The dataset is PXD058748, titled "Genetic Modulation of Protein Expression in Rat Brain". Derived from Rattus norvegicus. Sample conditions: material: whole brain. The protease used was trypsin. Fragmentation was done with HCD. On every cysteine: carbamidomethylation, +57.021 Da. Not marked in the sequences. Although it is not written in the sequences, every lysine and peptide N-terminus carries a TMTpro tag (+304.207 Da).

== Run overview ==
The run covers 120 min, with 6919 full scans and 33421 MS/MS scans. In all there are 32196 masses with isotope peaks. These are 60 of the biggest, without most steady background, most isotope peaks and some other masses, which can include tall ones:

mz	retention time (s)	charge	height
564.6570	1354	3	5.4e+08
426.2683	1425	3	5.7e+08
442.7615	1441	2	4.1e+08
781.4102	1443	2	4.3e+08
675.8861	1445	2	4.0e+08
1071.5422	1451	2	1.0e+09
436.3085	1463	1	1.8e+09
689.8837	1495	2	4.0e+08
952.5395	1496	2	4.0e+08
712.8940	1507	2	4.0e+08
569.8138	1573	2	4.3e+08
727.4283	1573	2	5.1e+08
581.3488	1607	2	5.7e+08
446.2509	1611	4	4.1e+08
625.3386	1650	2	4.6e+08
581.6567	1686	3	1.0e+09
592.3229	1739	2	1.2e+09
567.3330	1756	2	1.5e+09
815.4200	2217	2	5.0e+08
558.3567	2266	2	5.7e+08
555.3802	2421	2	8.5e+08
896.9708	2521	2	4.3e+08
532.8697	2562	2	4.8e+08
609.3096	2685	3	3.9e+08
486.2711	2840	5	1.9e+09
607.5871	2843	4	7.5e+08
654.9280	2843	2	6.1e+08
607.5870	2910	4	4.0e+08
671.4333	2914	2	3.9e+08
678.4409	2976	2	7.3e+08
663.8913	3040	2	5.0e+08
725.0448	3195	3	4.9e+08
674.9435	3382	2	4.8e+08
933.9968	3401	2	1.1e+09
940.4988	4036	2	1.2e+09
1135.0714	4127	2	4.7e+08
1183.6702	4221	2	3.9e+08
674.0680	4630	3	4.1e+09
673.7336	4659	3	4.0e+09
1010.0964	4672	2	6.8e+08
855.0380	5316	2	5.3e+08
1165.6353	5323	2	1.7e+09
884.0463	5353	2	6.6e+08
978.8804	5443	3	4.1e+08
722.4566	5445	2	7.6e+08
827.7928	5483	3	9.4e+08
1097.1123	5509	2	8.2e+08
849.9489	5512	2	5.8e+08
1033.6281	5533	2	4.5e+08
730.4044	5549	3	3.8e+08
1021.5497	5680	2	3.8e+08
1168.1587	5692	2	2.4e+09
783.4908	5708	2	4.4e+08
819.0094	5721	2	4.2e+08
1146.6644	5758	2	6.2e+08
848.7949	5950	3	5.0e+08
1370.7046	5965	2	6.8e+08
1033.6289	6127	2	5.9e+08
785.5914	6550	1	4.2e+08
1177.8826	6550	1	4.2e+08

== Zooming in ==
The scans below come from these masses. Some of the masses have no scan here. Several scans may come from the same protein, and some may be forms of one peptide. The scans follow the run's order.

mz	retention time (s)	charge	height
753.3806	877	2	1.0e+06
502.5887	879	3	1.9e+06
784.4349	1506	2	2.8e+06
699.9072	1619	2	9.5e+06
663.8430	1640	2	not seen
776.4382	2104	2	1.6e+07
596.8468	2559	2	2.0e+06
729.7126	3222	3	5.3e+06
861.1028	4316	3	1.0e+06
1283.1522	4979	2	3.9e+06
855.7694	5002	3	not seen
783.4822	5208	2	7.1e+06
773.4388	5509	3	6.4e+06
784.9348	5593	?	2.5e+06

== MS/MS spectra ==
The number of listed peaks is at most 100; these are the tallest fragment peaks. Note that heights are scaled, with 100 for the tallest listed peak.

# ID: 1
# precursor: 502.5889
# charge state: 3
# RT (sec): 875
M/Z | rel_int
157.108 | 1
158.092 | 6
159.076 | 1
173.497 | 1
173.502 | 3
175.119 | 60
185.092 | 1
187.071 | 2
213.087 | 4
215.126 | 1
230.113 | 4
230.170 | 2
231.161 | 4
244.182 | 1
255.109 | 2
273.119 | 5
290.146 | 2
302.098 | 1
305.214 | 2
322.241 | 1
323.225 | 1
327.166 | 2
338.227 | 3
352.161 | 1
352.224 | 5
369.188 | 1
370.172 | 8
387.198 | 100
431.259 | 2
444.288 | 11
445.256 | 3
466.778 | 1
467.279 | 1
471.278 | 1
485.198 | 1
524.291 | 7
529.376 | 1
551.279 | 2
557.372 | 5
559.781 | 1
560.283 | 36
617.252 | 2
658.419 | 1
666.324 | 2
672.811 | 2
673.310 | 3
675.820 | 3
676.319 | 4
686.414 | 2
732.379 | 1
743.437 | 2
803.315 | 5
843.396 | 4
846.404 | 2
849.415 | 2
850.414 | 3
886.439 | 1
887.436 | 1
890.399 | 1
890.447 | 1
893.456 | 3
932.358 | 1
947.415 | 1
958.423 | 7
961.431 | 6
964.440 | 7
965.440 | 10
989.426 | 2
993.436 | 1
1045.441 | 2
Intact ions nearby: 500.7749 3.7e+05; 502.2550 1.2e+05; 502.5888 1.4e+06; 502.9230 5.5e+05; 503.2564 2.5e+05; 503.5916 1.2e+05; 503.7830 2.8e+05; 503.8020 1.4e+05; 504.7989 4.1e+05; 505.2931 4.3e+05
Annotation:
- y1, 175.119
- y2, 290.146
- y3, 387.198
- y5, 617.252
- y7, 803.315
- y8, 932.358
- y9, 1045.441
- b1^2, 231.161
- b3^2, 352.224
- b5^2, 445.256
- b7^2, 560.283
- b9^2, 666.324
- y1-H2O, 157.108
- y1-NH3, 158.092
- y2-NH3, 273.119
- y3-H2O, 369.188
- y3-NH3, 370.172
- y4-NH3, 485.198
- b2-NH3, 557.372
- b3-NH3, 686.414
- b4-NH3, 743.437
- b7-H2O^2, 551.279
- internal-EG-CO, 159.076
- internal-DP-CO, 185.092
- internal-EG, 187.071
- internal-DP, 213.087
- internal-GED, 302.098
- cleaved tag, 305.214
ID: RLEGEDDPDR - 99%
Protein: Chromogranin-A (Chga, P10354)

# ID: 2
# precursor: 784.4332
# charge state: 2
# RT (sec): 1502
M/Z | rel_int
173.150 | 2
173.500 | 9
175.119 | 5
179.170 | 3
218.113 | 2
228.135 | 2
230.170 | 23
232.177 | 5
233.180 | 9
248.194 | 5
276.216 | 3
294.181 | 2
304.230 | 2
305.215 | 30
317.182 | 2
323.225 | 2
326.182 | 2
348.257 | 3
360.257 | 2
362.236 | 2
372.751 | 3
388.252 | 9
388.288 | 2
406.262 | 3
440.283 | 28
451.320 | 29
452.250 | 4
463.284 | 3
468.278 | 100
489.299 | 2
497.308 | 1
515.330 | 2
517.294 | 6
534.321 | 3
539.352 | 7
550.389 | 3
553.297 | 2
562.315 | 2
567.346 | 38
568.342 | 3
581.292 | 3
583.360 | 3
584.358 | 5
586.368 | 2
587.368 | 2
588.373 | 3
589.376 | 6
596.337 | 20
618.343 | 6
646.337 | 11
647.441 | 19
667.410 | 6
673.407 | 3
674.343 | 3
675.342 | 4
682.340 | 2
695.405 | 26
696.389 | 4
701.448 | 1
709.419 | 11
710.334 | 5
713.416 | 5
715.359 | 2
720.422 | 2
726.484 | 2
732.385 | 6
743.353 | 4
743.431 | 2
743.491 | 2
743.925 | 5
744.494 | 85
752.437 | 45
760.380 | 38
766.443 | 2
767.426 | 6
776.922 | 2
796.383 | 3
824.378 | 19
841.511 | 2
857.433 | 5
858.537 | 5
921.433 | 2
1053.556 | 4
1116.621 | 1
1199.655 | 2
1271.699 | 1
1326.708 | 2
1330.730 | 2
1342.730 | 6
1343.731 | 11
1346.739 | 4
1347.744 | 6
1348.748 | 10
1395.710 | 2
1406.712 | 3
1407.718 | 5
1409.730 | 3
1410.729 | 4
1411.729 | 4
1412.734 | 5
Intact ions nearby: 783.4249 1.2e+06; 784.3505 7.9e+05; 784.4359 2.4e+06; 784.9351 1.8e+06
Annotation:
- y1, 451.320
- y2, 550.389
- y3, 647.441
- y4, 744.494
- y4^2, 372.751
- y5, 858.537
- y7, 1116.621
- b1, 452.250
- b2, 581.292
- b3, 710.334
- b4, 824.378
- b5, 921.433
- y4-H2O, 726.484
- y5-NH3, 841.511
- b2-CH4SO, 517.294
- b3-CH4SO, 646.337
- b4-CH4SO, 760.380
- b5-CH4SO, 857.433
- b7-CH4SO, 1053.556
- a2, 553.297
- a3, 682.340
- a4, 796.383
- precursor-CH4SO^2, 752.437
- internal-PPV, 294.181
- cleaved tag, 305.215
ID: M(+15.99)EENPPVK - 99%
Protein: Versican core protein (Fragments) (Vcan, Q9ERB4)

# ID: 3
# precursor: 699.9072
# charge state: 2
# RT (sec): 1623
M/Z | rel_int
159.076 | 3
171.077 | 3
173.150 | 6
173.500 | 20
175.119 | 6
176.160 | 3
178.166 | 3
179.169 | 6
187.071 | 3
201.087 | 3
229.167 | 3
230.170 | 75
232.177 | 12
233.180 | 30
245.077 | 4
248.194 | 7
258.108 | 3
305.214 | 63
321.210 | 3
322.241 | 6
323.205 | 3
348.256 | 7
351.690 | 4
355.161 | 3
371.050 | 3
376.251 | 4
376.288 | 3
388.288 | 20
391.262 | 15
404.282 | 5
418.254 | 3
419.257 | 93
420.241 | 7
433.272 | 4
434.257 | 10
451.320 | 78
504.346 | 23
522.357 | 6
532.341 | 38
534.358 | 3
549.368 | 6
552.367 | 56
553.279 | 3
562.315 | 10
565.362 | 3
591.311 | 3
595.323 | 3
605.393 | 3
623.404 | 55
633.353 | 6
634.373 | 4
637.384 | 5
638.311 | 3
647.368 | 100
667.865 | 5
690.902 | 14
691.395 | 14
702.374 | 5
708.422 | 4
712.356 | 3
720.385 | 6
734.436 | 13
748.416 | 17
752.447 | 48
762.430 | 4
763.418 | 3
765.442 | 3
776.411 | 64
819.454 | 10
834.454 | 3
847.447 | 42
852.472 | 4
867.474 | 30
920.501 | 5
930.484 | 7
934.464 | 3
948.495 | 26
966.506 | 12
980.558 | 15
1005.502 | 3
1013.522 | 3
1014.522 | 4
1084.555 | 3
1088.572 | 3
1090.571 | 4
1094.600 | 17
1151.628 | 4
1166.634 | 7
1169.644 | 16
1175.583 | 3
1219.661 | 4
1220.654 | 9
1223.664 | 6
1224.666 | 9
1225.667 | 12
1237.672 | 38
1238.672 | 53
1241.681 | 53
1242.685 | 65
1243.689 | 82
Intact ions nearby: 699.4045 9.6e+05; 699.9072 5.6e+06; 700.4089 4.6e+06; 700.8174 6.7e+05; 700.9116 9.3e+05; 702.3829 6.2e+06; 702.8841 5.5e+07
Annotation:
- y1, 451.320
- y2, 552.367
- y3, 623.404
- y4, 752.447
- y5, 867.474
- y6, 980.558
- b1, 419.257
- b2, 532.341
- b3, 647.368
- b4, 776.411
- b5, 847.447
- b6, 948.495
- y2-H2O, 534.358
- y3-H2O, 605.393
- y4-H2O, 734.436
- b6-H2O, 930.484
- a1, 391.262
- a2, 504.346
- a4, 748.416
- a5, 819.454
- a6, 920.501
- precursor-H2O^2, 690.902
- precursor-NH3^2, 691.395
- internal-EA, 201.087
- internal-DE, 245.077
- cleaved tag, 305.214
ID: NIDEATK - 99%
Protein: Glycylpeptide N-tetradecanoyltransferase (Nmt2, A0A8I5ZLL5)

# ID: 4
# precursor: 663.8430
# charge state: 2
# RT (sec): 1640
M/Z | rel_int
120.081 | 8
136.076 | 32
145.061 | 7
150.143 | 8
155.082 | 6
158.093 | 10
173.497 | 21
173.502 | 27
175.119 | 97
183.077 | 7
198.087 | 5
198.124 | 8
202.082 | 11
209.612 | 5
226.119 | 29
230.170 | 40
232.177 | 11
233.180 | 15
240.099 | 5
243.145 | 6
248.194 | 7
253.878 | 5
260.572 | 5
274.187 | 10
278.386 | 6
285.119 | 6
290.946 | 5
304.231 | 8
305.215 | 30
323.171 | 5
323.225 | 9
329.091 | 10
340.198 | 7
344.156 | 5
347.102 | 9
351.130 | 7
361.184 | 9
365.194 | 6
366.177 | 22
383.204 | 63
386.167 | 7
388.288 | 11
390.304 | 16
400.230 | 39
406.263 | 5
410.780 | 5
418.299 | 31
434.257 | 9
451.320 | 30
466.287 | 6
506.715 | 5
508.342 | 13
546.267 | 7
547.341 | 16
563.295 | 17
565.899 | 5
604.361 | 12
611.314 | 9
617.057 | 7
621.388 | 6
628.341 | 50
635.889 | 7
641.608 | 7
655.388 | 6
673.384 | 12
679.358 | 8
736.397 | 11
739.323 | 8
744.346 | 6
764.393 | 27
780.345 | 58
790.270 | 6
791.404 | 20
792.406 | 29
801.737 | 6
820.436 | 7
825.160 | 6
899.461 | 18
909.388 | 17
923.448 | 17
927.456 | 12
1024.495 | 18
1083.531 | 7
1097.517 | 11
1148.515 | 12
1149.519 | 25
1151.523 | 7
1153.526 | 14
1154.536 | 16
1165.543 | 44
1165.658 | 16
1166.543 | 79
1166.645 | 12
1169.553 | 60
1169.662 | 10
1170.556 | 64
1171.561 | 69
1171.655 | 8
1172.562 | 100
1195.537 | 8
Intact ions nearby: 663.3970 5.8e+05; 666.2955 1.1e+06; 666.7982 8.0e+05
Annotation:
- y1, 175.119
- y3, 400.230
- y4, 563.295
- y6, 780.345
- y7, 909.388
- b1, 418.299
- b2, 547.341
- b3, 604.361
- b4, 764.393
- b5, 927.456
- y1-NH3, 158.093
- y3-NH3, 383.204
- y4-NH3, 546.267
- a1, 390.304
- a4, 736.397
- a5, 899.461
- internal-EGC-H2O, 329.091
- internal-EGC, 347.102
- immonium Y, 136.076
- cleaved tag, 305.215
ID: LEGCYPQR - 99%
Protein: Tetraspanin (Tspan6, A0A8I6A7Q5)

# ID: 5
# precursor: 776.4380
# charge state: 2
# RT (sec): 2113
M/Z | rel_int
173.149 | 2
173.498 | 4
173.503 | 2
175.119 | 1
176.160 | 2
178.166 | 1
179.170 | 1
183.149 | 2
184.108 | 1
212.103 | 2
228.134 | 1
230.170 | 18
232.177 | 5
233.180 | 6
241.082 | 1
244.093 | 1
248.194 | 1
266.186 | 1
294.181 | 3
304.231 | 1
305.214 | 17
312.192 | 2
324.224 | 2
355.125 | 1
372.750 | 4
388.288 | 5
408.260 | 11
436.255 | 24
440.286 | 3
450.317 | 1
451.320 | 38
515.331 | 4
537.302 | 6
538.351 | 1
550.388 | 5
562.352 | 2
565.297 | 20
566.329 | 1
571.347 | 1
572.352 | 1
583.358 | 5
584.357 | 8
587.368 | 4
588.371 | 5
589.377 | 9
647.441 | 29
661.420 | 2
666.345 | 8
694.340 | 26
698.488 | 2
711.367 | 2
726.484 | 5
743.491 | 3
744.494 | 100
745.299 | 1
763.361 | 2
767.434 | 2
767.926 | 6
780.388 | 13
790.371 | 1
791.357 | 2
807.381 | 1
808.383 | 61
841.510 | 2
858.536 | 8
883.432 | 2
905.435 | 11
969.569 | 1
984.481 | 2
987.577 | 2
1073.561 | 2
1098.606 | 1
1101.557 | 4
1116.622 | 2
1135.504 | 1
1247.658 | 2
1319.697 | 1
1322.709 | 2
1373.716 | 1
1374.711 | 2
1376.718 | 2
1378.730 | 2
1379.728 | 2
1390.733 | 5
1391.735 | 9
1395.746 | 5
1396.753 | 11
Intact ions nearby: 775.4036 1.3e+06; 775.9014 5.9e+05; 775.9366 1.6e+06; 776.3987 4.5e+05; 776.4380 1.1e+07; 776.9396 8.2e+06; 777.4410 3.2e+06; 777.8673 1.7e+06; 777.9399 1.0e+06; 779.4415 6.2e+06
Against scan 2, the neutral mass is about 15.99 Da lighter. Recurring here: scan 2's y1, y2, y3, y4, y4^2, y5 and y7. Shifted by that mass: that scan's b1 to 436.255, b2 to 565.297, b3 to 694.340, b4 to 808.383, b5 to 905.435.
Annotation:
- y1, 451.320
- y2, 550.388
- y3, 647.441
- y4, 744.494
- y4^2, 372.750
- y5, 858.536
- y6, 987.577
- y7, 1116.622
- b1, 436.255
- b2, 565.297
- b3, 694.340
- b4, 808.383
- b5, 905.435
- b7, 1101.557
- y4-H2O, 726.484
- y5-NH3, 841.510
- y6-H2O, 969.569
- y7-H2O, 1098.606
- b4-H2O, 790.371
- b4-NH3, 791.357
- b6-H2O, 984.481
- a1, 408.260
- a2, 537.302
- a3, 666.345
- a4, 780.388
- a7, 1073.561
- precursor-H2O^2, 767.434
- precursor-NH3^2, 767.926
- internal-NP-CO, 184.108
- internal-NP, 212.103
- internal-EN, 244.093
- internal-PPV, 294.181
- cleaved tag, 305.214
ID: MEENPPVK - 99%
Protein: Versican core protein (Fragments) (Vcan, Q9ERB4)

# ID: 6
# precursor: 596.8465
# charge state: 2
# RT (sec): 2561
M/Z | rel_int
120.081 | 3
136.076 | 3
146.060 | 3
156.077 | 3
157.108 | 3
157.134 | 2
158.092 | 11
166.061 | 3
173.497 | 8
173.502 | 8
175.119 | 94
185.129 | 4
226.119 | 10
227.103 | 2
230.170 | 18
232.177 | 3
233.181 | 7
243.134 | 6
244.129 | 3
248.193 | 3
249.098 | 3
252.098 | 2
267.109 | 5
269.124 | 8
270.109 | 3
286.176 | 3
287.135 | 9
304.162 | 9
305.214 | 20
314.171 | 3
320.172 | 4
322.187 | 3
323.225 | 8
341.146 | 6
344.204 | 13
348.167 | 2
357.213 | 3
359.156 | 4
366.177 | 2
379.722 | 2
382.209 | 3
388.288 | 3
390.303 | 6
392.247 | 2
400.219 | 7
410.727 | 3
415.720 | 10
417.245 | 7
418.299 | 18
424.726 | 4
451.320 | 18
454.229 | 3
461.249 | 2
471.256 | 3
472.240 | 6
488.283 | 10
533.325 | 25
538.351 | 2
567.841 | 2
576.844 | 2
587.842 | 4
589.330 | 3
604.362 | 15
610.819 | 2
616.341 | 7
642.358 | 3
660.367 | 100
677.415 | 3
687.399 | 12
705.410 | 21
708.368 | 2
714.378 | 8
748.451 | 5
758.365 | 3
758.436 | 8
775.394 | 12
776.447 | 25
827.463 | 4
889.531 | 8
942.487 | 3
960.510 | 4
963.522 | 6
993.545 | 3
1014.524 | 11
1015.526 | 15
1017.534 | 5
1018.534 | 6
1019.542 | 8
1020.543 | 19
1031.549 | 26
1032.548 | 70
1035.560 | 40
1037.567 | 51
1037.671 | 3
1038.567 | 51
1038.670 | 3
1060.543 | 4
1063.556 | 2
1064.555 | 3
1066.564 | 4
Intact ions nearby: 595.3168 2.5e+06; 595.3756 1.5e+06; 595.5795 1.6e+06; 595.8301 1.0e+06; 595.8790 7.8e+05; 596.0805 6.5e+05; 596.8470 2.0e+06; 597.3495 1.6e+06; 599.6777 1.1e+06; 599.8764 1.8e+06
Annotation:
- y1, 175.119
- y2, 304.162
- y3, 417.245
- y4, 488.283
- y5, 589.330
- y6, 660.367
- y7, 775.394
- b1, 418.299
- b2, 533.325
- b3, 604.362
- b4, 705.410
- b5, 776.447
- b6, 889.531
- y1-H2O, 157.108
- y1-NH3, 158.092
- y2-NH3, 287.135
- y3-NH3, 400.219
- y4-NH3, 471.256
- y6-H2O, 642.358
- y7-NH3, 758.365
- b4-H2O, 687.399
- b5-H2O, 758.436
- a1, 390.303
- a4, 677.415
- a5, 748.451
- precursor-H2O^2, 587.842
- internal-AL-CO, 157.134
- internal-AL, 185.129
- internal-ATA-H2O, 226.119
- internal-LE, 243.134
- internal-ATA, 244.129
- internal-TAL, 286.176
- internal-ALE, 314.171
- internal-ATAL, 357.213
- internal-DATA, 359.156
- cleaved tag, 305.214
ID: LDATALER - 99%
Protein: Rho guanine nucleotide exchange factor 11 (Arhgef11, Q9ES67)

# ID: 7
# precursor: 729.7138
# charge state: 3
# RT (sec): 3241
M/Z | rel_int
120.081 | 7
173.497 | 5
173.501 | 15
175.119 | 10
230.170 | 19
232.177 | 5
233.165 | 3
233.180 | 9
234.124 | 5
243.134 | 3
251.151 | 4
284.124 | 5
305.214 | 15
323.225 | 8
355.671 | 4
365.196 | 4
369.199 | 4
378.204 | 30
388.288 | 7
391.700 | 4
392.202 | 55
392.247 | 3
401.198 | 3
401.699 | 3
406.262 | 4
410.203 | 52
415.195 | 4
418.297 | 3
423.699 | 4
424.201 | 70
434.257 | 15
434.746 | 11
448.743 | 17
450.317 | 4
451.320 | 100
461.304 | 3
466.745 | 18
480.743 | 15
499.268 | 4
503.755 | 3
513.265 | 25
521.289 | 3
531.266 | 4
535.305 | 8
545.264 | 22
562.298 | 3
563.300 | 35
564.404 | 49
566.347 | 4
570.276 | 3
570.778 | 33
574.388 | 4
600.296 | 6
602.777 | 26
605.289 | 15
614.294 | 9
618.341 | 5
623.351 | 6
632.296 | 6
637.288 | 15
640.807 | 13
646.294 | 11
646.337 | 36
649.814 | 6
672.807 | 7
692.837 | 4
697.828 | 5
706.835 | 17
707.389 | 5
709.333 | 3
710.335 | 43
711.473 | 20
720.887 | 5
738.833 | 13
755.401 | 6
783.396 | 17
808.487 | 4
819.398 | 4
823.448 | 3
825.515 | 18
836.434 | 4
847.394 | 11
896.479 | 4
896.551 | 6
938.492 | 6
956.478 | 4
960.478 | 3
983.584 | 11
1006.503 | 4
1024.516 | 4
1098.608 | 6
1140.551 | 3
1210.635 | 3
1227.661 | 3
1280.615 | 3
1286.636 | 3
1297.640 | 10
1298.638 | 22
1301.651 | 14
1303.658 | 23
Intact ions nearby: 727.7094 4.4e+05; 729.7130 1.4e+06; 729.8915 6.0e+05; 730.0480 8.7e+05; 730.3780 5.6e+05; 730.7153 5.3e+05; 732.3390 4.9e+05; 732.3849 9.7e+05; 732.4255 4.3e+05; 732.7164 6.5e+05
Annotation:
- y1, 451.320
- y2, 564.404
- y3, 711.473
- y4, 825.515
- y5, 896.551
- y6, 983.584
- y7, 1098.608
- y8, 1227.661
- b1, 434.257
- b2, 563.300
- b3, 710.335
- b4, 847.394
- b4^2, 424.201
- b5, 960.478
- b5^2, 480.743
- b6^2, 545.264
- b7^2, 602.777
- b8^2, 646.294
- b10^2, 738.833
- y4-NH3, 808.487
- y8-NH3, 1210.635
- b3-CH4SO, 646.337
- b4-CH4SO, 783.396
- b4-H2O^2, 415.195
- b5-CH4SO, 896.479
- b7-CH4SO, 1140.551
- b8-H2O^2, 637.288
- b9-H2O^2, 672.807
- a1, 406.262
- a2, 535.305
- a4, 819.398
- internal-LE, 243.134
- internal-HL, 251.151
- immonium F, 120.081
- cleaved tag, 305.214
ID: EEM(+15.99)HLEDSANFIK - 99%
Protein: Sarcoplasmic/endoplasmic reticulum calcium ATPase 2 (Atp2a2, P11507)

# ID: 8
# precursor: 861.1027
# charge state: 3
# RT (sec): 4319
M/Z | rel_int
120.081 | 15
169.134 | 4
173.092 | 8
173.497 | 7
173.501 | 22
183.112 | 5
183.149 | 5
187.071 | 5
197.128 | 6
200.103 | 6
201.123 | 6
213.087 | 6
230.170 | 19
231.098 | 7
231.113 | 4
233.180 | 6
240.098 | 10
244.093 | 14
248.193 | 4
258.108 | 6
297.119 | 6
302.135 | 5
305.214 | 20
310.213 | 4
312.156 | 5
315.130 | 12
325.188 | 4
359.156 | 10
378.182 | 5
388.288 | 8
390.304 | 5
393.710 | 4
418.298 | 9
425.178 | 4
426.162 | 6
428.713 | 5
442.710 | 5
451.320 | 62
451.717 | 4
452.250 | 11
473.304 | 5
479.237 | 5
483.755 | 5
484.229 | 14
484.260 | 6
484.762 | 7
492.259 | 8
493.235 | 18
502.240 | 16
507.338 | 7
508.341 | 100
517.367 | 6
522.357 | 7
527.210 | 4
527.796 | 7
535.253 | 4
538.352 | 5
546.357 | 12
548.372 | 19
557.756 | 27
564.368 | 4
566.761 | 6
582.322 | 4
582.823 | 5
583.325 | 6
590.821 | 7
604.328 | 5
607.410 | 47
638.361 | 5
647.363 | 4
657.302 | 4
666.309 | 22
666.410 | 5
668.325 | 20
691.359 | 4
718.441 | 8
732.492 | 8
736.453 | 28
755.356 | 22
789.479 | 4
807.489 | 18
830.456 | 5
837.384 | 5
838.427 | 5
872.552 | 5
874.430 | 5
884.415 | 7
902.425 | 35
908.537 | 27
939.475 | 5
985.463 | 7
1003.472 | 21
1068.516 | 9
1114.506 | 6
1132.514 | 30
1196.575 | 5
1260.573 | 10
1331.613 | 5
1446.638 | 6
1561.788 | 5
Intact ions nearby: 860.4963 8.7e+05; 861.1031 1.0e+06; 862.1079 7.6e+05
Annotation:
- y1, 451.320
- y2, 508.341
- y3, 607.410
- y4, 736.453
- y5, 807.489
- y6, 908.537
- b1, 452.250
- b3, 668.325
- b4, 755.356
- b5, 902.425
- b6, 1003.472
- b7, 1132.514
- b8, 1260.573
- b9, 1331.613
- b10, 1446.638
- y4-H2O, 718.441
- y5-H2O, 789.479
- b3-CH4SO, 604.328
- b4-CH4SO, 691.359
- b5-CH4SO, 838.427
- b5-H2O, 884.415
- b6-CH4SO, 939.475
- b6-H2O, 985.463
- b7-CH4SO, 1068.516
- b7-H2O, 1114.506
- b8-CH4SO, 1196.575
- a5, 874.430
- internal-TA, 173.092
- internal-VT-H2O, 183.112
- internal-AD, 187.071
- internal-QA, 200.103
- internal-VT, 201.123
- internal-TE-H2O, 213.087
- internal-TE, 231.098
- internal-EQ-H2O, 240.098
- internal-DQ, 244.093
- internal-EQ, 258.108
- internal-TAE, 302.135
- internal-QAD, 315.130
- internal-TEQ, 359.156
- immonium F, 120.081
- cleaved tag, 305.214
ID: M(+15.99)TDSFTEQADQVTAEVGK - 99%
Protein: Dihydropteridine reductase (Qdpr, P11348)

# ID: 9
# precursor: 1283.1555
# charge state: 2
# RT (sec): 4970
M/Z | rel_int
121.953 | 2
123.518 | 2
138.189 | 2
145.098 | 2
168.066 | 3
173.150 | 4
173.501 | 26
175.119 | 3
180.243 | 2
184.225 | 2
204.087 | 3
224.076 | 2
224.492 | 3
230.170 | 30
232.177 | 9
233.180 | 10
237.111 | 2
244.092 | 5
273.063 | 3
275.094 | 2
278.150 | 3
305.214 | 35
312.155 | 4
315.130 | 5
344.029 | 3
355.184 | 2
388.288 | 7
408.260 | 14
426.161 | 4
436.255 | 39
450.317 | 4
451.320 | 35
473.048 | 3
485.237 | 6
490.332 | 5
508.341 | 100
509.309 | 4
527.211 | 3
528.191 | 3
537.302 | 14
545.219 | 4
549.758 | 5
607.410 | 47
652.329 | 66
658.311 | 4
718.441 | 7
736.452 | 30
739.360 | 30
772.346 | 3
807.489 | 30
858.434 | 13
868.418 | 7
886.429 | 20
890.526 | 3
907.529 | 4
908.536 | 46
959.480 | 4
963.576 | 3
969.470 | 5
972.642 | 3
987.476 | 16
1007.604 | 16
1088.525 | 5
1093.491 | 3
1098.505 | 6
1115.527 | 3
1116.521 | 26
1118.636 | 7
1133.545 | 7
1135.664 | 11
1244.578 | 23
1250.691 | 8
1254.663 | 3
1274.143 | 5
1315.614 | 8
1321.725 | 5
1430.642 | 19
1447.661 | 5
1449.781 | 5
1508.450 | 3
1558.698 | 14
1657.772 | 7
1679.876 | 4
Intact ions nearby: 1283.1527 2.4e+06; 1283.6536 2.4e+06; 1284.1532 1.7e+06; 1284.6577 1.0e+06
Against scan 8, the neutral mass is about 15.99 Da lighter. Recurring here: scan 8's y1, y2, y3, y4, y5 and y6. Shifted by that mass: scan 8's b1 to 436.255, b3 to 652.329, b4 to 739.360, b5 to 886.429, b6 to 987.476.
Annotation:
- y1, 451.320
- y2, 508.341
- y3, 607.410
- y4, 736.452
- y5, 807.489
- y6, 908.536
- y7, 1007.604
- y8, 1135.664
- y9, 1250.691
- y10, 1321.725
- y11, 1449.781
- y13, 1679.876
- b1, 436.255
- b2, 537.302
- b3, 652.329
- b4, 739.360
- b5, 886.429
- b6, 987.476
- b7, 1116.521
- b8, 1244.578
- b9, 1315.614
- b10, 1430.642
- b11, 1558.698
- b12, 1657.772
- y2-H2O, 490.332
- y4-H2O, 718.441
- y6-H2O, 890.526
- y8-NH3, 1118.636
- b5-H2O, 868.418
- b6-H2O, 969.470
- b7-H2O, 1098.505
- a1, 408.260
- a2, 509.309
- a5, 858.434
- a6, 959.480
- a7, 1088.525
- precursor-H2O^2, 1274.143
- internal-DQ, 244.092
- internal-QAD, 315.130
- cleaved tag, 305.214
ID: MTDSFTEQADQVTAEVGK - 99%
Protein: Dihydropteridine reductase (Qdpr, P11348)

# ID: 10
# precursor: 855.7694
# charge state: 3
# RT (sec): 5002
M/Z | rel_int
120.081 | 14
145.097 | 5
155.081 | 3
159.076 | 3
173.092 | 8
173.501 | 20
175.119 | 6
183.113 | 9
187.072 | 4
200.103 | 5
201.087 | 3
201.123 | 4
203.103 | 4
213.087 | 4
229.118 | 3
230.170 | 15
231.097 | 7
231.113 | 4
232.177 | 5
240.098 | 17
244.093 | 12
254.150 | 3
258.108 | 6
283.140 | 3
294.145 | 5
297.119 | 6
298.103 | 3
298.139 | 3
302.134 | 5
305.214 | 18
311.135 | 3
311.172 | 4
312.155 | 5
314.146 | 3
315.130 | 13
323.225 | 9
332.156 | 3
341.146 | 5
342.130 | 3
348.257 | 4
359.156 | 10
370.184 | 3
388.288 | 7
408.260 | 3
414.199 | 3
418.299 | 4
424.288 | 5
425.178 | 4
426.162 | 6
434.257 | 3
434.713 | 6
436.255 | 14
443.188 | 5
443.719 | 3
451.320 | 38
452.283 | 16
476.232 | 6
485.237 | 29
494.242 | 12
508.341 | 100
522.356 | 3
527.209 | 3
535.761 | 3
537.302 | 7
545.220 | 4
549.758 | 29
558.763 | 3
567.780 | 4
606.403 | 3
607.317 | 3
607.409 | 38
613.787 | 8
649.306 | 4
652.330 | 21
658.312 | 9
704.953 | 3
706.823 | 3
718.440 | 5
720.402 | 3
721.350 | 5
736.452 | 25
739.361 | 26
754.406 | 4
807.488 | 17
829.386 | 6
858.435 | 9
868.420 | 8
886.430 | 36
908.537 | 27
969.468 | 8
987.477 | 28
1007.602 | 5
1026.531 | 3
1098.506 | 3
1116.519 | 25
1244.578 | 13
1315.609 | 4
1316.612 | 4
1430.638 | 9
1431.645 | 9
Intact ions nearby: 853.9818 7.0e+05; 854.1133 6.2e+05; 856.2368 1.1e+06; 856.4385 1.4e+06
The same neutral mass as scan 9, at another charge. Shared peaks include that scan's b10, y1, y2, y3, y4, y5, y6 and y7.
Annotation:
- y1, 451.320
- y2, 508.341
- y3, 607.409
- y4, 736.452
- y5, 807.488
- y6, 908.537
- y7, 1007.602
- b1, 436.255
- b2, 537.302
- b3, 652.330
- b4, 739.361
- b5, 886.430
- b6, 987.477
- b7, 1116.519
- b8, 1244.578
- b9, 1315.609
- b10, 1430.638
- y4-H2O, 718.440
- b4-H2O, 721.350
- b5-H2O, 868.420
- b6-H2O, 969.468
- b7-H2O, 1098.506
- a1, 408.260
- a5, 858.435
- internal-TA-CO, 145.097
- internal-TA-H2O, 155.081
- internal-AD-CO, 159.076
- internal-TA, 173.092
- internal-VT-H2O, 183.113
- internal-AD, 187.072
- internal-QA, 200.103
- internal-AE, 201.087
- internal-VT, 201.123
- internal-TE-CO, 203.103
- internal-TE-H2O, 213.087
- internal-EV, 229.118
- internal-TE, 231.097
- internal-EQ-H2O, 240.098
- internal-DQ, 244.093
- internal-EQ, 258.108
- internal-TAE, 302.134
- internal-QAD, 315.130
- internal-TEQ-H2O, 341.146
- internal-TEQ, 359.156
- internal-ADQV, 414.199
- internal-QADQ, 443.188
- immonium F, 120.081
- cleaved tag, 305.214
- b9 13C, 1316.612
- b10 13C, 1431.645
ID: MTDSFTEQADQVTAEVGK - 99%
Protein: Dihydropteridine reductase (Qdpr, P11348)

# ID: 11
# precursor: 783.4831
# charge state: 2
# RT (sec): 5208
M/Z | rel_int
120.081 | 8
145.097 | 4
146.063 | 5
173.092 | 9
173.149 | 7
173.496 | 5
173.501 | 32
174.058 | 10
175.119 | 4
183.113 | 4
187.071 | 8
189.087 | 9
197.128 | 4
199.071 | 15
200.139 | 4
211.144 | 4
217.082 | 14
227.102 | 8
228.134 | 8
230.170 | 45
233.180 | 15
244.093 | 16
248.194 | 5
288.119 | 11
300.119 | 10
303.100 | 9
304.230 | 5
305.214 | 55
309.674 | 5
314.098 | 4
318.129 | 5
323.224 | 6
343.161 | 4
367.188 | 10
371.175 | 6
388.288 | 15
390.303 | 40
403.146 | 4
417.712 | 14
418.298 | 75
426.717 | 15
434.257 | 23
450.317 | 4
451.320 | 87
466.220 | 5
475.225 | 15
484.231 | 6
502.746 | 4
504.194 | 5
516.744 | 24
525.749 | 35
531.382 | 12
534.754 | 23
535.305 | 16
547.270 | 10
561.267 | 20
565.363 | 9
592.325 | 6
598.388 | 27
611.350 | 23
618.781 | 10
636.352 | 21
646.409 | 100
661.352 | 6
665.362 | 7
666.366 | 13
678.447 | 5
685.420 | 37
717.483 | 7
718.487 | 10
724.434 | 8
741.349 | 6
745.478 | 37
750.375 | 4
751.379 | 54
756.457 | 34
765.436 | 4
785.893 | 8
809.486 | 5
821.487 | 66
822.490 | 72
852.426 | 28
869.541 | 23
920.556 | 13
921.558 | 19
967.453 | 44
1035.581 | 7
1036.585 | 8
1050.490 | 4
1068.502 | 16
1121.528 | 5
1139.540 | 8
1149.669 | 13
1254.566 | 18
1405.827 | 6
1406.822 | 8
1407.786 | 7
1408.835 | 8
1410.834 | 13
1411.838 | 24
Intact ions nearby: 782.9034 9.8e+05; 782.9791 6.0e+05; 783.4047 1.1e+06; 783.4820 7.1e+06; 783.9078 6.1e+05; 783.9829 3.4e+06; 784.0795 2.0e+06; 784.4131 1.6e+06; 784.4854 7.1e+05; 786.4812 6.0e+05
Annotation:
- y1, 451.320
- y2, 611.350
- y3, 724.434
- y4, 821.487
- y5, 920.556
- y6, 1035.581
- b1, 418.298
- b2, 531.382
- b3, 646.409
- b4, 745.478
- a1, 390.303
- a4, 717.483
- internal-PLC, 371.175
- cleaved tag, 305.214
- y6 13C, 1036.585
ID: ILDVPLCK - 99%
Protein: Folate receptor 1 (Adult), isoform CRA_b (Folr1, A6I6X2)
Looks chimeric with: ETTDTDTADQVIASFK/3 at m/z 784.08, with b2 535.305, y2 598.388, b3 636.352, y3 685.420, b4 751.379, y4 756.457, b5 852.426, y5 869.541, b6 967.453, b7 1068.502, b8 1139.540, b9 1254.566

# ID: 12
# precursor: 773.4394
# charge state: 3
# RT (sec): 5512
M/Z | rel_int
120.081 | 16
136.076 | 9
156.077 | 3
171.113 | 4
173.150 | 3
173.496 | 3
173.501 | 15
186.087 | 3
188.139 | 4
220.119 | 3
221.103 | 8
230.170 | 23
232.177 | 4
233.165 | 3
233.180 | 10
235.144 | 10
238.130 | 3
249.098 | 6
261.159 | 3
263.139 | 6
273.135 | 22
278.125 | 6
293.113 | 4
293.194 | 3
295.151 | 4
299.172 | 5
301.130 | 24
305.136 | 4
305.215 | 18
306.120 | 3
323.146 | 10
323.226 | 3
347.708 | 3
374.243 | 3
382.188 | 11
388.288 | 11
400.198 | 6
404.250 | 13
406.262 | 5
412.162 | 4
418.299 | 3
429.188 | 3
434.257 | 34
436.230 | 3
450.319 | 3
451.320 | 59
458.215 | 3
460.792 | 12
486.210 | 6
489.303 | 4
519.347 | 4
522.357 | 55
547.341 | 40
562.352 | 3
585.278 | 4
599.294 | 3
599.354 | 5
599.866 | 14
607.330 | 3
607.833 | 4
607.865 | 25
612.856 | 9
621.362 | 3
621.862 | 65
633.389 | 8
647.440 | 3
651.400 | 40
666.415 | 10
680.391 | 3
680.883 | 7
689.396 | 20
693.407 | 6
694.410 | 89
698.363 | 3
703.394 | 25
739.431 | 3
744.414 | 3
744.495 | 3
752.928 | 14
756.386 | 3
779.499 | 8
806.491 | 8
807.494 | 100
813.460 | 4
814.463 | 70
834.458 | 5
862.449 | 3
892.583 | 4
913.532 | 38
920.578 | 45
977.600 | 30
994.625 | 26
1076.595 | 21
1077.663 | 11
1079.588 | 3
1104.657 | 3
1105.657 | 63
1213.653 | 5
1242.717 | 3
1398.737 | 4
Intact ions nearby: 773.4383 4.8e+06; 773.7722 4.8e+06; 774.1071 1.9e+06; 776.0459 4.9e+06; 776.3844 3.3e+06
Annotation:
- y1, 451.320
- y2, 522.357
- y3, 651.400
- y4, 814.463
- y5, 913.532
- y6, 1076.595
- y7, 1213.653
- y7^2, 607.330
- y9, 1398.737
- b1, 434.257
- b2, 547.341
- b3, 694.410
- b4, 807.494
- b5, 920.578
- b6, 977.600
- b7, 1105.657
- b8, 1242.717
- b8^2, 621.862
- b9^2, 703.394
- b10^2, 752.928
- b11^2, 834.458
- y3-H2O, 633.389
- b8-H2O^2, 612.856
- b10-NH3^2, 744.414
- a1, 406.262
- a2, 519.347
- a3, 666.415
- a4, 779.499
- a5, 892.583
- a7, 1077.663
- internal-LG, 171.113
- internal-GQ, 186.087
- internal-LF-CO, 233.165
- internal-YV-CO, 235.144
- internal-LF, 261.159
- internal-YV, 263.139
- internal-HY-CO, 273.135
- internal-YE, 293.113
- internal-LGQ, 299.172
- internal-HY, 301.130
- internal-GQH, 323.146
- internal-LFL, 374.243
- internal-HYV, 400.198
- internal-QHY, 429.188
- internal-LGQH, 436.230
- internal-GQHY, 486.210
- immonium F, 120.081
- immonium Y, 136.076
- cleaved tag, 305.215
- y7^2 13C, 607.833
ID: ELFLLGQHYVYEAK - 99%
Protein: KIF-binding protein (Kifbp, Q4G074)

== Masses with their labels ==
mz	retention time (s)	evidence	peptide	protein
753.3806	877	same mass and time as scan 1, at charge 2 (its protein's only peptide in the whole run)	RLEGEDDPDR	Chga (rests on one peptide)
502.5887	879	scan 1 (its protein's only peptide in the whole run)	RLEGEDDPDR	Chga (rests on one peptide)
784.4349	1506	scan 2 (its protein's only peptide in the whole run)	M(+15.99)EENPPVK	Vcan (rests on one peptide)
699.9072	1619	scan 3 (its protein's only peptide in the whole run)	NIDEATK	Nmt2 (rests on one peptide)
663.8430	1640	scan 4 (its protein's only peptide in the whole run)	LEGCYPQR	Tspan6 (rests on one peptide)
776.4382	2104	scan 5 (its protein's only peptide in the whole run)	MEENPPVK	Vcan (rests on one peptide)
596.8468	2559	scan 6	LDATALER	Arhgef11
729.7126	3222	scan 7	EEM(+15.99)HLEDSANFIK	Atp2a2
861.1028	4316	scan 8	M(+15.99)TDSFTEQADQVTAEVGK	Qdpr
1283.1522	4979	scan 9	MTDSFTEQADQVTAEVGK	Qdpr
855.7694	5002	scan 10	MTDSFTEQADQVTAEVGK	Qdpr
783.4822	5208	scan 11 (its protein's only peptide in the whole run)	ILDVPLCK	Folr1 (rests on one peptide)
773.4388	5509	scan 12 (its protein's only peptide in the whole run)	ELFLLGQHYVYEAK	Kifbp (rests on one peptide)
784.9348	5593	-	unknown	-